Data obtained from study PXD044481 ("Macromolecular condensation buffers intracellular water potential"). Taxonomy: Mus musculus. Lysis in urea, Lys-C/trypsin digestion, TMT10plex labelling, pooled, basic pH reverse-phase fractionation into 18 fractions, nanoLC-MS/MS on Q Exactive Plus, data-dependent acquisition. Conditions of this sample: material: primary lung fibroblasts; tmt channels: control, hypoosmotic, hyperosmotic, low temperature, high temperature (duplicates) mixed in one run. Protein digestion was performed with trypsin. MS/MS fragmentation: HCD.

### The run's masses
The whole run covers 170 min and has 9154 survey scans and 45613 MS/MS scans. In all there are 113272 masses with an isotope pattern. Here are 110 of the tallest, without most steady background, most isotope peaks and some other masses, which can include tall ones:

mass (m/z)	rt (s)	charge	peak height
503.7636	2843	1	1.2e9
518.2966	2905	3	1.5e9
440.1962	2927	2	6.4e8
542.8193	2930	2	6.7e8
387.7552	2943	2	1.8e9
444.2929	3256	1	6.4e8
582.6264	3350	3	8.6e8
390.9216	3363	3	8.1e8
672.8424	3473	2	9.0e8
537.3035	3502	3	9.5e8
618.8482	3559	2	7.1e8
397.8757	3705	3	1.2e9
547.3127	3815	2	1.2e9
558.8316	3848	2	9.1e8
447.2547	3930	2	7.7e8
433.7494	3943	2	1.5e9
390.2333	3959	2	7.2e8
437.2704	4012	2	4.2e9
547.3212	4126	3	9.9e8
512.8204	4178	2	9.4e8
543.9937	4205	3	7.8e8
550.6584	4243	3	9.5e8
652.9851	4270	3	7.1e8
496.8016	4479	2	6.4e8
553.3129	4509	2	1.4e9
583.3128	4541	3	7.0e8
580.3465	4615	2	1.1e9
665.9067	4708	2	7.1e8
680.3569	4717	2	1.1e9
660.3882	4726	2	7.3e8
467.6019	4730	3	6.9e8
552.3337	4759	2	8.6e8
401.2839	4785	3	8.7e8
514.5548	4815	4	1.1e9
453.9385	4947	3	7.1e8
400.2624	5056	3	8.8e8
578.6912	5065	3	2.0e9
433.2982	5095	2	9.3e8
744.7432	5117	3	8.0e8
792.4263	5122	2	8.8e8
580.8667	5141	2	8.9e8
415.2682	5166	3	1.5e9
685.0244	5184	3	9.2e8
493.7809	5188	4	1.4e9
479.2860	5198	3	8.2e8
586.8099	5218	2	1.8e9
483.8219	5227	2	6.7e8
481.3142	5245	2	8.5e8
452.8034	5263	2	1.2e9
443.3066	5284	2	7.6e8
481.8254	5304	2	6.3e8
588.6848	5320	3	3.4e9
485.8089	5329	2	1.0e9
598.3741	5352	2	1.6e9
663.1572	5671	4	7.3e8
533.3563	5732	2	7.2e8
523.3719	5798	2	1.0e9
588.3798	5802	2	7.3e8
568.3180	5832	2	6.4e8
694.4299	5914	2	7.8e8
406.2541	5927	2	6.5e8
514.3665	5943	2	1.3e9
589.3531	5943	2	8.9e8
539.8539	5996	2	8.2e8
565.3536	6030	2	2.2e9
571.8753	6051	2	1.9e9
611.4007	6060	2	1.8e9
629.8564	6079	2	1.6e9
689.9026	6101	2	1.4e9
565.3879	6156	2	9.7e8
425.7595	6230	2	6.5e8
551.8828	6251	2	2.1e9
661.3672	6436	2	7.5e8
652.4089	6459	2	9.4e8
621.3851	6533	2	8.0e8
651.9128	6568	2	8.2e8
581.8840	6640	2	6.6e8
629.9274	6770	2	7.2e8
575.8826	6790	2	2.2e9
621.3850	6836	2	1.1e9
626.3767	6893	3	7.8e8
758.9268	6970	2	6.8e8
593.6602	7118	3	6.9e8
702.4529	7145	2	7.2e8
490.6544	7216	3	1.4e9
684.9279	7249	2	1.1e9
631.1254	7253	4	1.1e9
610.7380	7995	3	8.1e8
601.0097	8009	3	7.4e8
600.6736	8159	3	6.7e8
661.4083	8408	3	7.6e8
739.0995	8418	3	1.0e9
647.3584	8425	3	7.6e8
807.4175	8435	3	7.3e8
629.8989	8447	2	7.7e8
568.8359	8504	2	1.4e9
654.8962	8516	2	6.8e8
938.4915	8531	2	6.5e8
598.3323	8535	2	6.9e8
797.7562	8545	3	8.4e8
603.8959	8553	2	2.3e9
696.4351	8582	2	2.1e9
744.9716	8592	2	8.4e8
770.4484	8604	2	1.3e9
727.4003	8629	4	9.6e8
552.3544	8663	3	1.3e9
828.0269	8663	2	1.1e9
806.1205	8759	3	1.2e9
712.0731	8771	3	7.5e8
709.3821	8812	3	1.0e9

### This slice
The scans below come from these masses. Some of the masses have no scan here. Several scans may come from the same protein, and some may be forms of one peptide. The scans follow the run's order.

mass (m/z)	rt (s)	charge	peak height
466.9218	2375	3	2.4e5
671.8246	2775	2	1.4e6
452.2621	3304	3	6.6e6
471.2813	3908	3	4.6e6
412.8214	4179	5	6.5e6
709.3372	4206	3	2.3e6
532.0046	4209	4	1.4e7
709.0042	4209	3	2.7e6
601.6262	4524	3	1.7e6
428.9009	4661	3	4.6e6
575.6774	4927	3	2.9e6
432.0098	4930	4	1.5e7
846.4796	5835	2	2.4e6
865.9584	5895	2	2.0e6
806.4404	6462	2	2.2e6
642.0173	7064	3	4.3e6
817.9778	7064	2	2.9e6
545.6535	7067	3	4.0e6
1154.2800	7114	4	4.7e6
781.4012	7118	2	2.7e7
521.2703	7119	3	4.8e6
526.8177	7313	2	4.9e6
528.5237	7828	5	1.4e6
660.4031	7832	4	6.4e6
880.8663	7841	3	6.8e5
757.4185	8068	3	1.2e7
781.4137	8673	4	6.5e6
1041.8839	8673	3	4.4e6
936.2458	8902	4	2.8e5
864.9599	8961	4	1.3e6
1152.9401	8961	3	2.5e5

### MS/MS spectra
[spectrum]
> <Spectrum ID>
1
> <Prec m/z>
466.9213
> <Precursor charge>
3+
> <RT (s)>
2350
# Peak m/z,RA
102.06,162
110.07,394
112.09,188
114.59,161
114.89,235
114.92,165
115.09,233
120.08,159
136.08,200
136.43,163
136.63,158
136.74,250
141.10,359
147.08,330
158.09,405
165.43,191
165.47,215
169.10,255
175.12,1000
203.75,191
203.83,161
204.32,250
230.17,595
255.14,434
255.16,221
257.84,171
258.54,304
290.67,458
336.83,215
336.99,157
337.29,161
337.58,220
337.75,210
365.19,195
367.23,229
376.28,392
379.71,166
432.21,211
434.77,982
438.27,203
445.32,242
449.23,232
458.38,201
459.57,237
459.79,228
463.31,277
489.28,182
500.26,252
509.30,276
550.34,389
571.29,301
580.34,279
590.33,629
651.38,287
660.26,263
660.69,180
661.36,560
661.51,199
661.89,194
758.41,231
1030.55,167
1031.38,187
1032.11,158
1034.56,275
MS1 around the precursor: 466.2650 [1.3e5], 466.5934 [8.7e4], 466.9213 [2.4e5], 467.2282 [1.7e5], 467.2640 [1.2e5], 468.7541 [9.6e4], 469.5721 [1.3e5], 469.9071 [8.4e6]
Best hit: [+229.1629]-HAAAALAAM[+15.9949]NGR (probable)
Source protein: Cytotoxic granule associated RNA binding protein TIA1 (Tia1, P52912)
Assignments: imm(H) at 110.07, imm(R-NH3) at 112.09, y1-NH3 at 158.09, y1 at 175.12, cleaved tag at 230.17, b3 2+ at 255.16, b4 2+ at 290.67, b1 at 367.23, b2 at 438.27, y5-CH4SO at 500.26, b3 at 509.30, y6-CH4SO at 571.29, b4 at 580.34, b5 at 651.38

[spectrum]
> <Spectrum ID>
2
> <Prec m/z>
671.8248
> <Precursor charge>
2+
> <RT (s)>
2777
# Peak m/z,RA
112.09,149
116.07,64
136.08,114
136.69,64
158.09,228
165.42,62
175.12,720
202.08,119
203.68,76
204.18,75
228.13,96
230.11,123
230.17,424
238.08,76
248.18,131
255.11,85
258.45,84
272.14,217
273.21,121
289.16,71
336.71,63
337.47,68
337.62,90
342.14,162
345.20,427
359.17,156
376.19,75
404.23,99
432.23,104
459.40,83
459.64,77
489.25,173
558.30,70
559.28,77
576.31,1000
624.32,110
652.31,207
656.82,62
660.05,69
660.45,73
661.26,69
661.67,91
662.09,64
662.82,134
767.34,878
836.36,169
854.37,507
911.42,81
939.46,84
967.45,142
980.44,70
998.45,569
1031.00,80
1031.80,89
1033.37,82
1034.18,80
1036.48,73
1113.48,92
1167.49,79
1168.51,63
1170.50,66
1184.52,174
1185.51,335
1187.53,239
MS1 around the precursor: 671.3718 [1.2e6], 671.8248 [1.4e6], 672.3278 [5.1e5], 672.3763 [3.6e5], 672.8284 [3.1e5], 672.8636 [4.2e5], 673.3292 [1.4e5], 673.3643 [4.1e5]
Best hit: [+229.1629]-DSGYDSLSNR (confident)
Source protein: Ras and Rab interactor 2 (Rin2, Q9D684)
Assignments: imm(R-NH3) at 112.09, imm(Y) at 136.08, y1-NH3 at 158.09, y1 at 175.12, internal-SN at 202.08, cleaved tag at 230.17, y2-NH3 at 272.14, y2 at 289.16, b1 at 345.20, y3-NH3 at 359.17, y3 at 376.19, a2 at 404.23, b2 at 432.23, b3 at 489.25, y5-H2O at 558.30, y5-NH3 at 559.28, y5 at 576.31, a4 at 624.32, b4 at 652.31, parent-H2O 2+ at 662.82, b5 at 767.34, b6-H2O at 836.36, b6 at 854.37, y8 at 911.42, a7 at 939.46, b7 at 967.45, y9-H2O at 980.44, y9 at 998.45, b8-H2O at 1036.48

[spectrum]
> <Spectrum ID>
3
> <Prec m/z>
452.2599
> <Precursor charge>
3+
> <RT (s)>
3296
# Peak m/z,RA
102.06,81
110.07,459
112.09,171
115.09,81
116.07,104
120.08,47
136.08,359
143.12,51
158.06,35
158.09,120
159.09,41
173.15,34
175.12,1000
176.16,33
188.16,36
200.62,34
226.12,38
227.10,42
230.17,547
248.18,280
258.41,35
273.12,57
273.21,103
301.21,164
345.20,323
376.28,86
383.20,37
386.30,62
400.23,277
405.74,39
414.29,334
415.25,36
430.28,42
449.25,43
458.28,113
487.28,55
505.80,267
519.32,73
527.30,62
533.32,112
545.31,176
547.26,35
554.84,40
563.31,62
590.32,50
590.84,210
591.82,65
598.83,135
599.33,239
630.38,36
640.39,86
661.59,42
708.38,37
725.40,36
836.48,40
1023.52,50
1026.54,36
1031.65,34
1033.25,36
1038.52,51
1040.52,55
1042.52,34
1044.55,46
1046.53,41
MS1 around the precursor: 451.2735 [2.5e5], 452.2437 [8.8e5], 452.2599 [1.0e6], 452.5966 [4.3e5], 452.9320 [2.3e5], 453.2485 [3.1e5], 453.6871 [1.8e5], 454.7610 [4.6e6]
Best hit: [+229.1629]-DLSYK[+229.1629]DR (confident)
Source protein: Four and a half LIM domains protein 2 (Fhl2, O70433)
Assignments: imm(R-NH3) at 112.09, imm(Y) at 136.08, y1-NH3 at 158.09, y1 at 175.12, cleaved tag at 230.17, y2-NH3 at 273.12, b1 at 345.20, y4 2+ at 405.74, a2 at 430.28, y5 2+ at 449.25, b2 at 458.28, y6 2+ at 505.80, b3-H2O at 527.30, b5 2+ at 533.32, b3 at 545.31, b6 2+ at 590.84, y3-NH3 at 630.38, b4 at 708.38

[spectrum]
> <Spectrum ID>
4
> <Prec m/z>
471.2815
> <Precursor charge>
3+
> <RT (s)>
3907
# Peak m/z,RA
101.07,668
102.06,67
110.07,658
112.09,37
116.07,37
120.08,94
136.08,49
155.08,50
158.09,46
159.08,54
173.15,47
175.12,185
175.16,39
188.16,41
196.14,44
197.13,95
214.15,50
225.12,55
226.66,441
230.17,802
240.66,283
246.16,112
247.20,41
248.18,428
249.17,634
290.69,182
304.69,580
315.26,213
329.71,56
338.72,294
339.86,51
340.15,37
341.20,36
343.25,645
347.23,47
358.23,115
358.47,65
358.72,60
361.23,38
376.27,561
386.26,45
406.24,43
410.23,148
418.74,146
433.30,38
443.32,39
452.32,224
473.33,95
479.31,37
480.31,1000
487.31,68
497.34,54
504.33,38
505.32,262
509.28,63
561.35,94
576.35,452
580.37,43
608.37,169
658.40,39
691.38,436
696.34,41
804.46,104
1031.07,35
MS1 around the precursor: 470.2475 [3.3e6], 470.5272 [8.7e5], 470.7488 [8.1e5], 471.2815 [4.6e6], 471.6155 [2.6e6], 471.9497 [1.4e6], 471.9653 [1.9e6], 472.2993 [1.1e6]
Best hit: [+229.1629]-LHQLDAEK[+229.1629] (confident)
Source protein: Tripeptidyl-peptidase 2 (Tpp2, Q64514)
Assignments: imm(Q) at 101.07, imm(E) at 102.06, imm(H) at 110.07, cleaved tag at 230.17, b2 2+ at 240.66, b3 2+ at 304.69, a1 at 315.26, b1 at 343.25, b4 2+ at 361.23, y1 at 376.27, b5-NH3 2+ at 410.23, b5 2+ at 418.74, a2 at 452.32, b2 at 480.31, y2-H2O at 487.31, y2 at 505.32, y3 at 576.35, a3 at 580.37, b3 at 608.37, y4 at 691.38, y5 at 804.46

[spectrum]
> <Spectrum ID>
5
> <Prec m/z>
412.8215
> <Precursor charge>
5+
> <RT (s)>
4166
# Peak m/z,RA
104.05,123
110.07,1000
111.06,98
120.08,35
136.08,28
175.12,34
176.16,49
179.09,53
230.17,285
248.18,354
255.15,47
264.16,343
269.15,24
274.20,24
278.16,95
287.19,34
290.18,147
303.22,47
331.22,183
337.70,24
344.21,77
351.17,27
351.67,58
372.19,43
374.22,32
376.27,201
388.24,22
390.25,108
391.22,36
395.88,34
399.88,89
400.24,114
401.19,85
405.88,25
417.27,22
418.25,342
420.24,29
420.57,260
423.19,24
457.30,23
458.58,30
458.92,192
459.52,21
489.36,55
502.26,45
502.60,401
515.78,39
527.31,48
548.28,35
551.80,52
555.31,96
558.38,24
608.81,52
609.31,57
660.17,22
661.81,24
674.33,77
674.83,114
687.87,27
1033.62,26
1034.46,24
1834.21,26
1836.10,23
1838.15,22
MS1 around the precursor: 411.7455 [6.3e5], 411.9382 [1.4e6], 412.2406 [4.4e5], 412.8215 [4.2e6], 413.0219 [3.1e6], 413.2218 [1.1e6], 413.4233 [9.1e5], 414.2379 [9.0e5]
Best hit: unassigned

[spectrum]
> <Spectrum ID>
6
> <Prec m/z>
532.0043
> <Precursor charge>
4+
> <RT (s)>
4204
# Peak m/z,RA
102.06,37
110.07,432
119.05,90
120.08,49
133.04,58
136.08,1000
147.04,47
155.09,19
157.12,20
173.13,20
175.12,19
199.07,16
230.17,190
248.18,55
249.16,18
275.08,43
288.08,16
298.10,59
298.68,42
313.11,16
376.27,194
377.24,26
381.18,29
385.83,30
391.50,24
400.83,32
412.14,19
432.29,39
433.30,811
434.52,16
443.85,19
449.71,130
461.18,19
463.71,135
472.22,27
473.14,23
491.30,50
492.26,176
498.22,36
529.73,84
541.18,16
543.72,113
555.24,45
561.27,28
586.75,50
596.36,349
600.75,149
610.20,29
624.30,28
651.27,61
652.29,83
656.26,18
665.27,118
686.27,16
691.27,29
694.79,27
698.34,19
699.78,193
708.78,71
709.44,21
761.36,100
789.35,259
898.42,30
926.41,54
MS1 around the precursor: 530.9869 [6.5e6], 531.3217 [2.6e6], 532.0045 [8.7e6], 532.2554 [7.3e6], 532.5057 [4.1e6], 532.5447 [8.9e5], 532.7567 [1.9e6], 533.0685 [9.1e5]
Best hit: [+229.1629]-FDC[+57.0215]HHC[+57.0215]NESLYGK[+229.1629] (confident)
Source protein: Four and a half LIM domains protein 2 (Fhl2, O70433)
Assignments: imm(E) at 102.06, imm(H) at 110.07, imm(F) at 120.08, imm(C(cam)) at 133.04, imm(Y) at 136.08, cleaved tag at 230.17, internal-C[+57.0215]N at 275.08, internal-C[+57.0215]H at 298.10, y3 2+ at 298.68, y1 at 376.27, b1 at 377.24, b7 3+ at 400.83, internal-HC[+57.0215]N at 412.14, y2 at 433.30, b8 3+ at 443.85, b5 2+ at 463.71, b2 at 492.26, internal-HC[+57.0215]NE at 541.18, b6 2+ at 543.72, y3 at 596.36, b7 2+ at 600.75, a3 at 624.30, b3 at 652.29, b8-H2O 2+ at 656.26, b8 2+ at 665.27, b9-H2O 2+ at 699.78, b9 2+ at 708.78, y4 at 709.44, a4 at 761.36, b4 at 789.35, a5 at 898.42, b5 at 926.41

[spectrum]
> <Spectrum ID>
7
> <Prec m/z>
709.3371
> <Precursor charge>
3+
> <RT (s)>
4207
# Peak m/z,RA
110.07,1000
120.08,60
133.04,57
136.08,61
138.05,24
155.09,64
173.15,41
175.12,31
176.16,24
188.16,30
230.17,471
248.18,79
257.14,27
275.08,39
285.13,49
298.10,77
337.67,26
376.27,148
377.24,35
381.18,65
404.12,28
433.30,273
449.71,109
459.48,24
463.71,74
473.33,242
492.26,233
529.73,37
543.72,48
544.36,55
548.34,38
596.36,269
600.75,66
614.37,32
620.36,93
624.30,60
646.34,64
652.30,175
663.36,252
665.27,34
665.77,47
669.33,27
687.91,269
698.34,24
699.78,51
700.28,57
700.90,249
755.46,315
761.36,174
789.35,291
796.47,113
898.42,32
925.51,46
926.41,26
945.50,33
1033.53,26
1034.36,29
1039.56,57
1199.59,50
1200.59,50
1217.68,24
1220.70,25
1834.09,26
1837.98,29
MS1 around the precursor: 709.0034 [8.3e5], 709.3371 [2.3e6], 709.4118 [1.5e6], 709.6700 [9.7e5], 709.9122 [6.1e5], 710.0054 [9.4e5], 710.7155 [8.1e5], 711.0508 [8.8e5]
Best hit: [+229.1629]-FDC[+57.0215]HHC[+57.0215]NESLYGK[+229.1629] via the M+1 peak (confident)
Source protein: Four and a half LIM domains protein 2 (Fhl2, O70433)
Assignments: imm(H) at 110.07, imm(F) at 120.08, imm(C(cam)) at 133.04, imm(Y) at 136.08, cleaved tag at 230.17, internal-C[+57.0215]N at 275.08, internal-C[+57.0215]H at 298.10, y1 at 376.27, b1 at 377.24, internal-C[+57.0215]NE at 404.12, y2 at 433.30, b5 2+ at 463.71, b2 at 492.26, b6 2+ at 543.72, y3 at 596.36, b7 2+ at 600.75, a3 at 624.30, b3 at 652.30, b8 2+ at 665.27, b8 2+ isotope at 665.77, b9-H2O 2+ at 699.78, b9-H2O 2+ isotope at 700.28, a4 at 761.36, b4 at 789.35, y5 at 796.47, a5 at 898.42, y6 at 925.51, b5 at 926.41, y7 at 1039.56, y8 at 1199.59, y8 isotope at 1200.59

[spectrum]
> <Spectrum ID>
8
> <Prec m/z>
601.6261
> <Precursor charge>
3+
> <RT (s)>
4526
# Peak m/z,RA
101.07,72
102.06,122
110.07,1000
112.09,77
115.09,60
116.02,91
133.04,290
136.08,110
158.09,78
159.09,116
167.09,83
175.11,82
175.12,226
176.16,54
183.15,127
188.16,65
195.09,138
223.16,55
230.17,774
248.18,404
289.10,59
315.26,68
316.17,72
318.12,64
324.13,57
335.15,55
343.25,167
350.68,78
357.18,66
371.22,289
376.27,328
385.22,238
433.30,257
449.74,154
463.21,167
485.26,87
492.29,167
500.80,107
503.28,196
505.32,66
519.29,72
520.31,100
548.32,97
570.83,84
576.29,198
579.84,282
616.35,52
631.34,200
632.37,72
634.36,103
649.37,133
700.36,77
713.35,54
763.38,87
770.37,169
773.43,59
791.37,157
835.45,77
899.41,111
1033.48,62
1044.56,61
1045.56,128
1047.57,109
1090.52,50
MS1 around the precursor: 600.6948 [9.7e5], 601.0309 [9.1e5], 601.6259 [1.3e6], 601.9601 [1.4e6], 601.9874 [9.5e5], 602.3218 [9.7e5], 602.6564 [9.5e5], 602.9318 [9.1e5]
Best hit: [+229.1629]-IC[+57.0215]QC[+57.0215]LEGHIQC[+57.0215]R (confident)
Source protein: Kielin/chordin-like protein (Kcp, Q3U492)
Assignments: imm(Q) at 101.07, imm(E) at 102.06, imm(H) at 110.07, imm(R-NH3) at 112.09, imm(C(cam)) at 133.04, y1-NH3 at 158.09, y1 at 175.12, cleaved tag at 230.17, a1 at 315.26, y2-NH3 at 318.12, internal-EGH at 324.13, y2 at 335.15, b1 at 343.25, y5 2+ at 357.18, y3 at 463.21, b2 at 503.28, y4 at 576.29, b3 at 631.34, y5 at 713.35, a4 at 763.38, y6 at 770.37, b4 at 791.37, y7 at 899.41, b7 at 1090.52

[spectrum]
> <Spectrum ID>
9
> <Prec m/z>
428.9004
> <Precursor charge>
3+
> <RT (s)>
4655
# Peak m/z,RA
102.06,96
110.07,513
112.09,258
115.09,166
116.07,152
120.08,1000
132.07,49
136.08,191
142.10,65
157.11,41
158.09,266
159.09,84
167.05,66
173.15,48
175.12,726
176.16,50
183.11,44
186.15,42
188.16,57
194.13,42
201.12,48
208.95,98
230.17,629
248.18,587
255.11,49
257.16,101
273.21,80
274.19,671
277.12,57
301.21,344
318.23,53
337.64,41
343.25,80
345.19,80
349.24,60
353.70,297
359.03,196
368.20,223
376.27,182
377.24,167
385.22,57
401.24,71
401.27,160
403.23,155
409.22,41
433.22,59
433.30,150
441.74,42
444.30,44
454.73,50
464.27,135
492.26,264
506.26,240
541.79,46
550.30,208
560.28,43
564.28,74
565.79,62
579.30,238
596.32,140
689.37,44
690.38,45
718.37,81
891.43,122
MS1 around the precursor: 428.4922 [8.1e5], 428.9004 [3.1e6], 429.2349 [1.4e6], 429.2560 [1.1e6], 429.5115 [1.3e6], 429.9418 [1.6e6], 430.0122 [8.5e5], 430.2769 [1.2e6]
Best hit: [+229.1629]-FSDRFEVR (confident)
Source protein: A-kinase anchor protein 9 (Akap9, Q70FJ1)
Assignments: imm(E) at 102.06, imm(R-NH3) at 112.09, imm(F) at 120.08, y1-H2O at 157.11, y1-NH3 at 158.09, y1 at 175.12, cleaved tag at 230.17, y2-NH3 at 257.16, y2 at 274.19, internal-FE at 277.12, y5-NH3 2+ at 345.19, a1 at 349.24, y5 2+ at 353.70, b4 2+ at 368.20, b1 at 377.24, y3-H2O at 385.22, y3 at 403.23, b5-NH3 2+ at 433.22, b5 2+ at 441.74, y7 2+ at 454.73, b2 at 464.27, b6 2+ at 506.26, y4 at 550.30, b3 at 579.30, y5-NH3 at 689.37, b4-NH3 at 718.37, y7-NH3 at 891.43

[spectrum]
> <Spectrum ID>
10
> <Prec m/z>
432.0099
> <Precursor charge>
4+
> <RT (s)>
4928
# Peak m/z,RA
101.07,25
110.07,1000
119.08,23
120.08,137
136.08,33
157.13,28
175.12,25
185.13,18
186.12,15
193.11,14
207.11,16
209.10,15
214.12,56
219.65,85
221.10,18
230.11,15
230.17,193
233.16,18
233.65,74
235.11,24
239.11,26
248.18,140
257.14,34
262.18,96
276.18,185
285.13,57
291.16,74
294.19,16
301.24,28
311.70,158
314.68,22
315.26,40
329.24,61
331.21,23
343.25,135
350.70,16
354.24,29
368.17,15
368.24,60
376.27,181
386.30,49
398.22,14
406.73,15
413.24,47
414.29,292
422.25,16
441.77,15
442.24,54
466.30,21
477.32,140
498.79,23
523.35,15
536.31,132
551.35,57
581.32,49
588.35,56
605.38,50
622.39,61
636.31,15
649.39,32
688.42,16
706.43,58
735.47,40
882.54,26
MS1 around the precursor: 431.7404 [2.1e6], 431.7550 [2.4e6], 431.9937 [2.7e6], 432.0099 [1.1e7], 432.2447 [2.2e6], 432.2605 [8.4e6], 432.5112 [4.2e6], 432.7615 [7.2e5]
Best hit: [+229.1629]-LAHALFHTQTK[+229.1629] (confident)
Source protein: Rab3 GTPase-activating protein non-catalytic subunit (Rab3gap2, Q8BMG7)
Assignments: imm(Q) at 101.07, imm(H) at 110.07, imm(F) at 120.08, internal-AL-CO at 157.13, internal-AL at 185.13, internal-AH at 209.10, internal-HT-H2O at 221.10, internal-TQ at 230.11, cleaved tag at 230.17, internal-HT at 239.11, internal-FH-CO at 257.14, b3 2+ at 276.18, internal-FH at 285.13, y3-H2O 2+ at 294.19, b4 2+ at 311.70, a1 at 315.26, b1 at 343.25, b5 2+ at 368.24, y1 at 376.27, a2 at 386.30, internal-LFH at 398.22, y5-H2O 2+ at 413.24, b2 at 414.29, y5 2+ at 422.25, b6 2+ at 441.77, y2 at 477.32, a3 at 523.35, b3 at 551.35, y3-NH3 at 588.35, y3 at 605.38, b4 at 622.39, y4-H2O at 688.42, y4 at 706.43, b5 at 735.47, b6 at 882.54

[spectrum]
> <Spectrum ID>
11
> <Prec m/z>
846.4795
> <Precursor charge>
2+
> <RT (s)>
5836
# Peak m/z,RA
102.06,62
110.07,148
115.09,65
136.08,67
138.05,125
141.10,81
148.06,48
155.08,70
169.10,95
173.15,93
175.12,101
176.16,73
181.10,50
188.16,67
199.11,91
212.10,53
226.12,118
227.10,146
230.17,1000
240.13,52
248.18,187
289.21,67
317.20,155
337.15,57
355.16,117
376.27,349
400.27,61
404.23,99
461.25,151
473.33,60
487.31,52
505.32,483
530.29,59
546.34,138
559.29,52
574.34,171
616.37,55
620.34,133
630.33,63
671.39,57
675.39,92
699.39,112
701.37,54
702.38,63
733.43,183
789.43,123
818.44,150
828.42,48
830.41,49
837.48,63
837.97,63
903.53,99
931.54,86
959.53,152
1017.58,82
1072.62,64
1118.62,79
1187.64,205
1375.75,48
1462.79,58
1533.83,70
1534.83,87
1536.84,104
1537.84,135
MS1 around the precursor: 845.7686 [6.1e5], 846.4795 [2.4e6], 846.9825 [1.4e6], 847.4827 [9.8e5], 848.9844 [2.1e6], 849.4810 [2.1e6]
Best hit: [+229.1629]-SSGLTNGILDEK[+229.1629] (confident)
Source protein: Guanine nucleotide-binding protein-like 3 (Gnl3, Q8CI11)
Assignments: imm(E) at 102.06, cleaved tag at 230.17, a1 at 289.21, b1 at 317.20, y1 at 376.27, b2 at 404.23, b3 at 461.25, y2-H2O at 487.31, y2 at 505.32, a4 at 546.34, b4 at 574.34, y3 at 620.34, b5 at 675.39, y4 at 733.43, b6 at 789.43, parent-H2O 2+ at 837.48, parent-NH3 2+ at 837.97, y6 at 903.53, a8 at 931.54, b8 at 959.53, y7 at 1017.58, b9 at 1072.62, y8 at 1118.62, b10 at 1187.64, y11 at 1375.75

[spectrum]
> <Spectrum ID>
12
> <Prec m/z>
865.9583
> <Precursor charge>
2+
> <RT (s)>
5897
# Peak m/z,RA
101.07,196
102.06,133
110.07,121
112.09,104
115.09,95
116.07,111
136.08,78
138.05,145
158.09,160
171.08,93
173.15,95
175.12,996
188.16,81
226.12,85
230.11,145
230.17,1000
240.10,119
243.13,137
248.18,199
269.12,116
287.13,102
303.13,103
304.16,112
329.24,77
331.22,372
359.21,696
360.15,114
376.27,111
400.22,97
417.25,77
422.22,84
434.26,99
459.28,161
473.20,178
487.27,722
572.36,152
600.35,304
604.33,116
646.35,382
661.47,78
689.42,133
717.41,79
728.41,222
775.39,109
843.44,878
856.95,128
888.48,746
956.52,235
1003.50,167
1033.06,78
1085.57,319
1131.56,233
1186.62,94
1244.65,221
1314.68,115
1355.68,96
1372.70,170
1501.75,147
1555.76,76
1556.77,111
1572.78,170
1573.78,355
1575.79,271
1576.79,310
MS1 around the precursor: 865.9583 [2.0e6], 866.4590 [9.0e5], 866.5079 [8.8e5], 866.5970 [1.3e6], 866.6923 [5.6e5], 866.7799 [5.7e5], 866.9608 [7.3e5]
Best hit: [+229.1629]-EQIQDLETQIER (confident)
Source protein: A-kinase anchor protein 9 (Akap9, Q70FJ1)
Assignments: imm(Q) at 101.07, imm(E) at 102.06, imm(R-NH3) at 112.09, y1-NH3 at 158.09, y1 at 175.12, internal-TQ at 230.11, cleaved tag at 230.17, internal-LE at 243.13, y2-NH3 at 287.13, y2 at 304.16, a1 at 331.22, b1 at 359.21, y3-NH3 at 400.22, y3 at 417.25, a2 at 459.28, b2 at 487.27, a3 at 572.36, b3 at 600.35, y5 at 646.35, b4 at 728.41, y6 at 775.39, b5 at 843.44, parent-H2O 2+ at 856.95, y7 at 888.48, b6 at 956.52, y8 at 1003.50, b7 at 1085.57, y9 at 1131.56, b8 at 1186.62, y10 at 1244.65, b9 at 1314.68, y11-NH3 at 1355.68, y11 at 1372.70

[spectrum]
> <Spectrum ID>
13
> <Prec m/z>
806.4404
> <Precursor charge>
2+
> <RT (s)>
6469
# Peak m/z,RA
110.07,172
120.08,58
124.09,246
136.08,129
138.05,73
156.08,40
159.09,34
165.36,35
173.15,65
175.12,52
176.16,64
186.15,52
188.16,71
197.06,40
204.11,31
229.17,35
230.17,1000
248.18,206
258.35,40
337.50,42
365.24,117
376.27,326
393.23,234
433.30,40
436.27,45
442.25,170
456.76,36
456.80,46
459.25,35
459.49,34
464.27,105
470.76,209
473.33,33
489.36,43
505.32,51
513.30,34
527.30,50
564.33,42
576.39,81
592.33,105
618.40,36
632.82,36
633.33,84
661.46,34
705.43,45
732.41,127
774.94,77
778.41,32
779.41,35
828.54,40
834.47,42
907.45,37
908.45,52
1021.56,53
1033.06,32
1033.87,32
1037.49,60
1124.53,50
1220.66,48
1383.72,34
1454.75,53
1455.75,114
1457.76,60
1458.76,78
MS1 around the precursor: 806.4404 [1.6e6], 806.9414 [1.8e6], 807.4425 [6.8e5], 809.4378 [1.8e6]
Best hit: [+229.1629]-YAQWEESLK[+229.1629] (confident)
Source protein: Crooked neck-like protein 1 (Crnkl1, P63154)
Assignments: imm(Y) at 136.08, imm(W) at 159.09, cleaved tag at 230.17, a1 at 365.24, y1 at 376.27, b1 at 393.23, a2 at 436.27, b2 at 464.27, y2 at 489.36, a3 at 564.33, y3 at 576.39, b3 at 592.33, y4 at 705.43, b4 at 778.41, y5 at 834.47, b5 at 907.45

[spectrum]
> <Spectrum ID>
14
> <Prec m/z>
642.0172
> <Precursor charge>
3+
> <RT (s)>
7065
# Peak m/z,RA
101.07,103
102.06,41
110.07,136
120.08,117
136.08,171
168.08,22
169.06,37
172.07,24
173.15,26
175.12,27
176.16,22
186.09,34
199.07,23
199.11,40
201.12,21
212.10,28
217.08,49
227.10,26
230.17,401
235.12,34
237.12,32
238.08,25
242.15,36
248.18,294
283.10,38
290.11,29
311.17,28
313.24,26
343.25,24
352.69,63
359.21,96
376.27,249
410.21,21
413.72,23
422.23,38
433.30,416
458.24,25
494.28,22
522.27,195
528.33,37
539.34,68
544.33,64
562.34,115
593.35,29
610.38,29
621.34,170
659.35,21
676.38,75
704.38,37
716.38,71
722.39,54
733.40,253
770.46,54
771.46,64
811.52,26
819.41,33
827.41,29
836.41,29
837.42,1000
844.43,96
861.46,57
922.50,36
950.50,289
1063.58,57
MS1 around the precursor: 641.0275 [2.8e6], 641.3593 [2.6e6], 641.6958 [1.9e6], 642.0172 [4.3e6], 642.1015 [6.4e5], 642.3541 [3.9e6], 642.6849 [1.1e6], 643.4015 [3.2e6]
Best hit: [+229.1629]-EYVTDLLQGNEGK[+229.1629] (confident)
Source protein: Activating signal cointegrator 1 (Trip4, Q9QXN3)
Assignments: imm(Q) at 101.07, imm(E) at 102.06, imm(Y) at 136.08, internal-GN at 172.07, internal-QG at 186.09, internal-TD-H2O at 199.07, internal-VT at 201.12, internal-TD at 217.08, cleaved tag at 230.17, internal-LQ at 242.15, b1 at 359.21, y1 at 376.27, y6-H2O 2+ at 422.23, y2 at 433.30, a2 at 494.28, b2 at 522.27, y3-H2O at 544.33, y3 at 562.34, a3 at 593.35, b3 at 621.34, y4-NH3 at 659.35, y4 at 676.38, b4-H2O at 704.38, y5-NH3 at 716.38, b4 at 722.39, y5 at 733.40, b5-H2O at 819.41, b5 at 837.42, y6-NH3 at 844.43, y6 at 861.46, a6 at 922.50, b6 at 950.50, b7 at 1063.58

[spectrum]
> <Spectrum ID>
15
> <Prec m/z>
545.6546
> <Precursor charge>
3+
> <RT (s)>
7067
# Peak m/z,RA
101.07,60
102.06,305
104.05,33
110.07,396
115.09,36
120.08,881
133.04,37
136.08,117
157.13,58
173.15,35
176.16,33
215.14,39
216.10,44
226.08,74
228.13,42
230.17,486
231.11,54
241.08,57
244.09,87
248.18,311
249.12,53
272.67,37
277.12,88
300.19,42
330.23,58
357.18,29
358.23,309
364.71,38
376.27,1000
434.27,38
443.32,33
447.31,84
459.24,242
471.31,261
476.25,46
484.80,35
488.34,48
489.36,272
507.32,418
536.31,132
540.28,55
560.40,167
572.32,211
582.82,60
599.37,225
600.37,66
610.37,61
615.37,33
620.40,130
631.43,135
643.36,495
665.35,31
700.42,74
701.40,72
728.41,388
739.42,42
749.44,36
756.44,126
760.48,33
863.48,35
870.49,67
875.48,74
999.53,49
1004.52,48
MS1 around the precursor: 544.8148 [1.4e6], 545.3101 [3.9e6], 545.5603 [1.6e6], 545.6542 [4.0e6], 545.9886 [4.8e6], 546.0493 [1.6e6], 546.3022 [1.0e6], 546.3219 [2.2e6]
Best hit: [+229.1629]-QLQEFEAAIK[+229.1629] (confident)
Source protein: A-kinase anchor protein 9 (Akap9, Q70FJ1)
Assignments: imm(Q) at 101.07, imm(E) at 102.06, imm(F) at 120.08, cleaved tag at 230.17, internal-EF-CO at 249.12, internal-EF at 277.12, a1 at 330.23, b1 at 358.23, y1 at 376.27, a2 at 443.32, b2 at 471.31, y2 at 489.36, y3 at 560.40, y8 2+ at 582.82, b3 at 599.37, y4 at 631.43, a4 at 700.42, b4 at 728.41, y5 at 760.48, b5 at 875.48, b6 at 1004.52

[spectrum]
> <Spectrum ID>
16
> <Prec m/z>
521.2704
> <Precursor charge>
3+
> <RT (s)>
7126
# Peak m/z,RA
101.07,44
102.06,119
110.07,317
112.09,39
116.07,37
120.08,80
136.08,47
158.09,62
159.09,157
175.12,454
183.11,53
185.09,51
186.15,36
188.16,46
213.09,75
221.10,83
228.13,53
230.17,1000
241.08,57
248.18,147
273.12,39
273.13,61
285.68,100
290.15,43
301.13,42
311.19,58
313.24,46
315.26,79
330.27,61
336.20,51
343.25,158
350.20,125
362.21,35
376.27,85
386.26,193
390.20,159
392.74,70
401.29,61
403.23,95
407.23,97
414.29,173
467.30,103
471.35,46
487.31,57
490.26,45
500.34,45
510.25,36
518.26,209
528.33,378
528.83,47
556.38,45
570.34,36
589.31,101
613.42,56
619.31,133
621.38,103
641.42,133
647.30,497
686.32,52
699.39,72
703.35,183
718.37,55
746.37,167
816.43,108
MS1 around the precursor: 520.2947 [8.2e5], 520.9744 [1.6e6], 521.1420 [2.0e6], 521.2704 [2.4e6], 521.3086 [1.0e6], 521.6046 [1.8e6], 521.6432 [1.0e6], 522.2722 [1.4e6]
Best hit: [+229.1629]-C[+57.0215]QEVINWLDR (confident)
Source protein: Heat shock-related 70 kDa protein 2 (Hspa2, P17156)
Assignments: imm(Q) at 101.07, imm(E) at 102.06, imm(R-NH3) at 112.09, y1-NH3 at 158.09, imm(W) at 159.09, y1 at 175.12, cleaved tag at 230.17, y2-NH3 at 273.12, y2 at 290.15, a1 at 362.21, b1 at 390.20, y3 at 403.23, a2 at 490.26, b2 at 518.26, y4 at 589.31, a3 at 619.31, b3 at 647.30, y5-NH3 at 686.32, y5 at 703.35, a4 at 718.37, b4 at 746.37, y6 at 816.43

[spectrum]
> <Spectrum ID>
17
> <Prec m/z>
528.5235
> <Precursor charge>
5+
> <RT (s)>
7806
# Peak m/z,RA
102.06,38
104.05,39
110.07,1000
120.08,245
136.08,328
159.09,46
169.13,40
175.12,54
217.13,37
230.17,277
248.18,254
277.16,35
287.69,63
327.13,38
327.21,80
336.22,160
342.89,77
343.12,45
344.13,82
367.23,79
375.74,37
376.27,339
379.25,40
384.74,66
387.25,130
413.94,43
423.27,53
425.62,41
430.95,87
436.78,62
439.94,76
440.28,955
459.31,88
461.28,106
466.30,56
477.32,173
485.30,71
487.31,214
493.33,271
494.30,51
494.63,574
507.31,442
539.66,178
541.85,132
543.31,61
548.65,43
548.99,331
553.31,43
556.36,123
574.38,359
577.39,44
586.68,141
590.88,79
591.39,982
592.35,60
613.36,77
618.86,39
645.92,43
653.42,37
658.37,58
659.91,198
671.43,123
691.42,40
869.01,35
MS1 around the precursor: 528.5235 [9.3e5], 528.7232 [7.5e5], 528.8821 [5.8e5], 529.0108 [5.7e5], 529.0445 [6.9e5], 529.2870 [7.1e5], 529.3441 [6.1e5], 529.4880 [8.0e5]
Best hit: [+229.1629]-K[+229.1629]ADVIPVHYYLIPPPTK[+229.1629] (confident)
Source protein: a variant or close relative of Tripeptidyl-peptidase 2 (Tpp2, Q64514)
Assignments: imm(H) at 110.07, imm(Y) at 136.08, cleaved tag at 230.17, internal-YL at 277.16, y3 2+ at 287.69, internal-YY at 327.13, y4-H2O 2+ at 327.21, y4 2+ at 336.22, y5-H2O 2+ at 375.74, y1 at 376.27, y5 2+ at 384.74, b3 2+ at 387.25, b4 2+ at 436.78, b8 3+ at 440.28, y2-H2O at 459.31, y2 at 477.32, b5 2+ at 493.33, b9 3+ at 494.63, b6 2+ at 541.85, b10 3+ at 548.99, y3-H2O at 556.36, y3 at 574.38, b11 3+ at 586.68, b7 2+ at 591.39, y4-H2O at 653.42, b8 2+ at 659.91, y4 at 671.43

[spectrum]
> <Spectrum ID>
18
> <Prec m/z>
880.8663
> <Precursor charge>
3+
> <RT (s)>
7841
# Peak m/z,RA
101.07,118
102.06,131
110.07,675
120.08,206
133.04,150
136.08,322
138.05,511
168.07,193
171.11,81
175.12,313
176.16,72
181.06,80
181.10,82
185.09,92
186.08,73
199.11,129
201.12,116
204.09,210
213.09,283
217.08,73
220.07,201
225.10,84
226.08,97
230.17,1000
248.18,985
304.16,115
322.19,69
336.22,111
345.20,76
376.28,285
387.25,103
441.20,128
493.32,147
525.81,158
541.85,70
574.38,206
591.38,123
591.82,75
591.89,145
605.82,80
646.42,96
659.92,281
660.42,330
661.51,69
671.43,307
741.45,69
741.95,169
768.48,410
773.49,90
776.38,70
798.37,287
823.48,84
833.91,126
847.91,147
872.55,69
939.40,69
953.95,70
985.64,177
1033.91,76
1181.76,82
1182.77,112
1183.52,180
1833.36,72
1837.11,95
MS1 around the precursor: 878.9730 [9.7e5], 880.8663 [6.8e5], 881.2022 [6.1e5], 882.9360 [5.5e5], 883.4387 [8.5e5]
Best hit: [+229.1629]-K[+229.1629]ADVIPVHYYLIPPPTK[+229.1629] via the M+2 peak (confident)
Source protein: a variant or close relative of Tripeptidyl-peptidase 2 (Tpp2, Q64514)
Assignments: imm(H) at 110.07, imm(Y) at 136.08, cleaved tag at 230.17, y4 2+ at 336.22, y1 at 376.28, b3 2+ at 387.25, b5 2+ at 493.32, b6 2+ at 541.85, y3 at 574.38, b7 2+ at 591.38, b7 2+ isotope at 591.89, b8 2+ at 659.92, b8 2+ isotope at 660.42, y4 at 671.43, b9 2+ at 741.45, b9 2+ isotope at 741.95, y5 at 768.48, b3 at 773.49, b4 at 872.55, b5 at 985.64, b7 at 1181.76, b7 isotope at 1182.77

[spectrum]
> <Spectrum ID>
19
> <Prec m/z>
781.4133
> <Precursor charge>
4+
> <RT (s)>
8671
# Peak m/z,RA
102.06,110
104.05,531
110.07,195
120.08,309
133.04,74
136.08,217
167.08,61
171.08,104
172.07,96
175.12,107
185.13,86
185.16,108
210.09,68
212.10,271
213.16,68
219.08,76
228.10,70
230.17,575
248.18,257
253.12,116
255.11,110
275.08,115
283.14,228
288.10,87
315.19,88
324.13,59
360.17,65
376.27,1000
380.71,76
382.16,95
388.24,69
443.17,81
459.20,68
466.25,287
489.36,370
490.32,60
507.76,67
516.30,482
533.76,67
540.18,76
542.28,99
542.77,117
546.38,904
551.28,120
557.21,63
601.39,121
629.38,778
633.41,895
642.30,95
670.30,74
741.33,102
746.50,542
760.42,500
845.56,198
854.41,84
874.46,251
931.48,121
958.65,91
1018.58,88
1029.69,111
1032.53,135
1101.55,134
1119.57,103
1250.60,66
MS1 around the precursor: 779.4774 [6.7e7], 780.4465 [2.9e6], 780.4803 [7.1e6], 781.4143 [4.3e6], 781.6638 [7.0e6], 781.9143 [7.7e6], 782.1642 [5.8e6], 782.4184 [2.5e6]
Best hit: [+229.1629]-GTQLMNGTSMSSPNAC[+57.0215]GGIALVLSGLK[+229.1629] (confident)
Source protein: Tripeptidyl-peptidase 2 (Tpp2, Q64514)
Assignments: imm(M) at 104.05, imm(C(cam)) at 133.04, internal-NG at 172.07, internal-IA at 185.13, internal-LV-CO at 185.16, internal-PN at 212.10, internal-LV at 213.16, internal-SM at 219.08, cleaved tag at 230.17, internal-C[+57.0215]GG at 275.08, internal-PNA at 283.14, y1 at 376.27, b2 at 388.24, internal-PNAC[+57.0215] at 443.17, y2 at 489.36, b3 at 516.30, y3 at 546.38, internal-PNAC[+57.0215]GG at 557.21, a4 at 601.39, b4 at 629.38, y4 at 633.41, y5 at 746.50, b5 at 760.42, y6 at 845.56, b6 at 874.46, b7 at 931.48, y7 at 958.65, y8 at 1029.69, b8 at 1032.53, b9-H2O at 1101.55, b9 at 1119.57, b10 at 1250.60

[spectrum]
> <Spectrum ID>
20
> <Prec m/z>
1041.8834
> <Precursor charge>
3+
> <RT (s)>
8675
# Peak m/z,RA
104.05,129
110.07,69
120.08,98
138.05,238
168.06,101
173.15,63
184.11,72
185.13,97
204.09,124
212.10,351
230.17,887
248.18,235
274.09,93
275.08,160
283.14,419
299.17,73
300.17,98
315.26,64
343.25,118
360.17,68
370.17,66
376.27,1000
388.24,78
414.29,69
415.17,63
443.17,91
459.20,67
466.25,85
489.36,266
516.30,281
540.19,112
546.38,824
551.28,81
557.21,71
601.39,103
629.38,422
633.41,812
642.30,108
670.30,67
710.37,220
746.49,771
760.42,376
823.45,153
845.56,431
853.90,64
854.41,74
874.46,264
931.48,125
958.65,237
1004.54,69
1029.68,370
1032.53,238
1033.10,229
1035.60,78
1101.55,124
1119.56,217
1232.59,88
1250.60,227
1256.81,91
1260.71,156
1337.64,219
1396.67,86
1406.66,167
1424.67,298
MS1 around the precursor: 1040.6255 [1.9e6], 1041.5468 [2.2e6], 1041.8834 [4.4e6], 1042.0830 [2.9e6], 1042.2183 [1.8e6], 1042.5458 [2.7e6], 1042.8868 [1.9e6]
Best hit: [+229.1629]-GTQLMNGTSMSSPNAC[+57.0215]GGIALVLSGLK[+229.1629] via the M+1 peak (confident)
Source protein: Tripeptidyl-peptidase 2 (Tpp2, Q64514)
Assignments: imm(M) at 104.05, internal-PN-CO at 184.11, internal-IA at 185.13, internal-PN at 212.10, cleaved tag at 230.17, internal-C[+57.0215]GG at 275.08, internal-PNA at 283.14, internal-GGIA at 299.17, internal-SPNA at 370.17, y1 at 376.27, b2 at 388.24, internal-PNAC[+57.0215] at 443.17, y2 at 489.36, b3 at 516.30, y3 at 546.38, internal-PNAC[+57.0215]GG at 557.21, a4 at 601.39, b4 at 629.38, y4 at 633.41, y5 at 746.49, b5 at 760.42, y6 at 845.56, b6 at 874.46, b7 at 931.48, y7 at 958.65, a8 at 1004.54, y8 at 1029.68, b8 at 1032.53, b9-H2O at 1101.55, b9 at 1119.56, b10-H2O at 1232.59, b10 at 1250.60, y11 at 1256.81, b11 at 1337.64, a12 at 1396.67, b12-H2O at 1406.66, b12 at 1424.67

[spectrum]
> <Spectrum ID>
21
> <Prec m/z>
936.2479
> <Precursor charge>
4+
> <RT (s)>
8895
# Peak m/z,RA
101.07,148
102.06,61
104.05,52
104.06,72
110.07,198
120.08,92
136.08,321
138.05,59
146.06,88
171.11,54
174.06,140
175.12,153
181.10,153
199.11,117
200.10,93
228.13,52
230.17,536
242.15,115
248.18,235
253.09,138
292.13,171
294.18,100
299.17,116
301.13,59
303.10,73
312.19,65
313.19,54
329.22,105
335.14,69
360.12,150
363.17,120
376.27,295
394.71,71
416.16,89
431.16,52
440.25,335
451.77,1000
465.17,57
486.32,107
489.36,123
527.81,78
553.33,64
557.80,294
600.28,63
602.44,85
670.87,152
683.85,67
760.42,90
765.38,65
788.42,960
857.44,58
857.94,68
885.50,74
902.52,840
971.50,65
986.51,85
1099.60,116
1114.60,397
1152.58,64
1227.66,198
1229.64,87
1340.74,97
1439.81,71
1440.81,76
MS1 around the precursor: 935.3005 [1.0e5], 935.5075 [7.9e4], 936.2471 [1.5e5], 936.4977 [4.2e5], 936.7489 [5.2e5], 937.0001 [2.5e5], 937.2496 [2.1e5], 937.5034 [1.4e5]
Best hit: [+42.0106]-MEGAK[+229.1629]PTLQLVYQAVQALYHDPDPSGK[+229.1629]ER (confident)
Source protein: Transportin-3 (Tnpo3, Q6P2B1)
Assignments: imm(Q) at 101.07, imm(E) at 102.06, imm(M) at 104.05, imm(H) at 110.07, imm(Y) at 136.08, a1 at 146.06, internal-AV at 171.11, b1 at 174.06, y1 at 175.12, internal-PT-H2O at 181.10, internal-PT at 199.11, internal-QA at 200.10, internal-VQ at 228.13, cleaved tag at 230.17, internal-LQ at 242.15, internal-HD at 253.09, internal-YQ at 292.13, internal-PTL-H2O at 294.18, internal-QAV at 299.17, internal-YH at 301.13, b2 at 303.10, internal-PTL at 312.19, internal-QAL at 313.19, b3 at 360.12, internal-YQA at 363.17, b5 2+ at 394.71, internal-YHD at 416.16, b4 at 431.16, internal-PTLQ at 440.25, y6 2+ at 451.77, internal-HDPD at 465.17, internal-GAK[+229.1629] at 486.32, internal-PTLQL at 553.33, y8 2+ at 557.80, b10 2+ at 670.87, y10 2+ at 683.85, a5 at 760.42, y11 2+ at 765.38, b5 at 788.42, y13 2+ at 857.44, y13 2+ isotope at 857.94, y6-NH3 at 885.50, y6 at 902.52, b7 at 986.51, b8 at 1099.60, y8 at 1114.60, b9 at 1227.66, b10 at 1340.74, b11 at 1439.81, b11 isotope at 1440.81

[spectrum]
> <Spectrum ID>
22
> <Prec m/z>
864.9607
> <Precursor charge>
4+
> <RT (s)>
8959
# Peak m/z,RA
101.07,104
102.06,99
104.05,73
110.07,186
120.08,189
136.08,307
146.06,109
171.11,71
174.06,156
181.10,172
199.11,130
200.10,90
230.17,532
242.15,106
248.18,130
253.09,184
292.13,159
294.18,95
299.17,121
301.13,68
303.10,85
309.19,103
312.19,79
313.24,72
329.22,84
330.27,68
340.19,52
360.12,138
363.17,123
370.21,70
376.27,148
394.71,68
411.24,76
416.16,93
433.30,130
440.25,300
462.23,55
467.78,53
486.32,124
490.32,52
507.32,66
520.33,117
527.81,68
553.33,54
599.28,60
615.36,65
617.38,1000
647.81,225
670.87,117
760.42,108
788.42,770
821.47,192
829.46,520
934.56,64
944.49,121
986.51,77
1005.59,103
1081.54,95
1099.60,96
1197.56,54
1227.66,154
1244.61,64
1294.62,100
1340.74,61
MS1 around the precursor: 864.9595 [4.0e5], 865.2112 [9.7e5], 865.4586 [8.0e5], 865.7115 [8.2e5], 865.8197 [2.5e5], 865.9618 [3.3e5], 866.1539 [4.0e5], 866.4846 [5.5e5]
Against scan 21, this peptide measures about 285.15 Da lighter. Recurring here: that scan's b3, b5, b5 2+, b7, b8, b9, b10 and b10 2+. Moved by the same mass, divided by the ion's charge: scan 21's y6 to 617.38 (y4 here), y6 2+ to 309.19 (y4 2+ here), y8 to 829.46 (y6 here).
Best hit: [+42.0106]-MEGAK[+229.1629]PTLQLVYQAVQALYHDPDPSGK[+229.1629] (confident)
Source protein: Transportin-3 (Tnpo3, Q6P2B1)
Assignments: imm(Q) at 101.07, imm(E) at 102.06, imm(M) at 104.05, imm(H) at 110.07, imm(Y) at 136.08, a1 at 146.06, internal-AV at 171.11, b1 at 174.06, internal-PT-H2O at 181.10, internal-PT at 199.11, internal-QA at 200.10, cleaved tag at 230.17, internal-LQ at 242.15, internal-HD at 253.09, internal-YQ at 292.13, internal-PTL-H2O at 294.18, internal-QAV at 299.17, internal-YH at 301.13, b2 at 303.10, y4 2+ at 309.19, internal-PTL at 312.19, b3 at 360.12, internal-YQA at 363.17, internal-AVQA at 370.21, y1 at 376.27, b5 2+ at 394.71, internal-YHD at 416.16, y2 at 433.30, internal-PTLQ at 440.25, internal-VYQA at 462.23, internal-GAK[+229.1629] at 486.32, y3 at 520.33, internal-PTLQL at 553.33, internal-EGAK[+229.1629] at 615.36, y4 at 617.38, b10 2+ at 670.87, a5 at 760.42, b5 at 788.42, y6 at 829.46, y7 at 944.49, b7 at 986.51, y8 at 1081.54, b8 at 1099.60, b9 at 1227.66, y9 at 1244.61, b10 at 1340.74

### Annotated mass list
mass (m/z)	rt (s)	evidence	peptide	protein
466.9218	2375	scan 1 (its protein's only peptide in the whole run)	[+229.1629]-HAAAALAAM[+15.9949]NGR	Tia1 (rests on one peptide)
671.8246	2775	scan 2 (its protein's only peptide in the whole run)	[+229.1629]-DSGYDSLSNR	Rin2 (rests on one peptide)
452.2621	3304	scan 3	[+229.1629]-DLSYK[+229.1629]DR	Fhl2
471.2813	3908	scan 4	[+229.1629]-LHQLDAEK[+229.1629]	Tpp2
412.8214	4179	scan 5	no label	-
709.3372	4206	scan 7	[+229.1629]-FDC[+57.0215]HHC[+57.0215]NESLYGK[+229.1629] via the M+1 peak	Fhl2
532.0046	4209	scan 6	[+229.1629]-FDC[+57.0215]HHC[+57.0215]NESLYGK[+229.1629]	Fhl2
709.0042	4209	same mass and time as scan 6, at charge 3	[+229.1629]-FDC[+57.0215]HHC[+57.0215]NESLYGK[+229.1629]	Fhl2
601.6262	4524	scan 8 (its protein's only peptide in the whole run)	[+229.1629]-IC[+57.0215]QC[+57.0215]LEGHIQC[+57.0215]R	Kcp (rests on one peptide)
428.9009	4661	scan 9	[+229.1629]-FSDRFEVR	Akap9
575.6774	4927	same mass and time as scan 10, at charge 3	[+229.1629]-LAHALFHTQTK[+229.1629]	Rab3gap2
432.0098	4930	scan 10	[+229.1629]-LAHALFHTQTK[+229.1629]	Rab3gap2
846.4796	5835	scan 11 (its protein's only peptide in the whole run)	[+229.1629]-SSGLTNGILDEK[+229.1629]	Gnl3 (rests on one peptide)
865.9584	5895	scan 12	[+229.1629]-EQIQDLETQIER	Akap9
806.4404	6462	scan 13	[+229.1629]-YAQWEESLK[+229.1629]	Crnkl1
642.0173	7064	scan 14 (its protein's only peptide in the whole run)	[+229.1629]-EYVTDLLQGNEGK[+229.1629]	Trip4 (rests on one peptide)
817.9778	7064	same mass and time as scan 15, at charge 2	[+229.1629]-QLQEFEAAIK[+229.1629]	Akap9
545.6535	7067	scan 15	[+229.1629]-QLQEFEAAIK[+229.1629]	Akap9
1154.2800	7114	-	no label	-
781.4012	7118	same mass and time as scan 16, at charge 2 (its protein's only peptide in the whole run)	[+229.1629]-C[+57.0215]QEVINWLDR	Hspa2 (rests on one peptide)
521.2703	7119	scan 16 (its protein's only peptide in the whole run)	[+229.1629]-C[+57.0215]QEVINWLDR	Hspa2 (rests on one peptide)
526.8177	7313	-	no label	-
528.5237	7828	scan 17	[+229.1629]-K[+229.1629]ADVIPVHYYLIPPPTK[+229.1629]	a variant or close relative of Tpp2
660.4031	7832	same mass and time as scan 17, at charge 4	[+229.1629]-K[+229.1629]ADVIPVHYYLIPPPTK[+229.1629]	a variant or close relative of Tpp2
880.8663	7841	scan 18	[+229.1629]-K[+229.1629]ADVIPVHYYLIPPPTK[+229.1629] via the M+2 peak	a variant or close relative of Tpp2
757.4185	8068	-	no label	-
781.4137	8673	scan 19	[+229.1629]-GTQLMNGTSMSSPNAC[+57.0215]GGIALVLSGLK[+229.1629]	Tpp2
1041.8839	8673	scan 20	[+229.1629]-GTQLMNGTSMSSPNAC[+57.0215]GGIALVLSGLK[+229.1629] via the M+1 peak	Tpp2
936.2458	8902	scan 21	[+42.0106]-MEGAK[+229.1629]PTLQLVYQAVQALYHDPDPSGK[+229.1629]ER	Tnpo3
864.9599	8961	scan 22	[+42.0106]-MEGAK[+229.1629]PTLQLVYQAVQALYHDPDPSGK[+229.1629]	Tnpo3
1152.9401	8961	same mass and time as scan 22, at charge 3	[+42.0106]-MEGAK[+229.1629]PTLQLVYQAVQALYHDPDPSGK[+229.1629]	Tnpo3

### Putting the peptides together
- Scans 3, 6 and 7: 2 peptides of Four and a half LIM domains protein 2 (Fhl2, O70433). These scans cover residues 5-17 and 53-59 of its 279 residues.
- Scans 4, 17, 18, 19 and 20: 3 peptides of Tripeptidyl-peptidase 2 (Tpp2, Q64514) or of its close relatives.
- Scans 9, 12 and 15: 3 peptides of A-kinase anchor protein 9 (Akap9, Q70FJ1). These scans cover residues 178-187, 1378-1385 and 2282-2293 of its 3797 residues.
- Scans 21 and 22: 2 peptides of Transportin-3 (Tnpo3, Q6P2B1). These scans cover residues 1-29 of its 923 residues.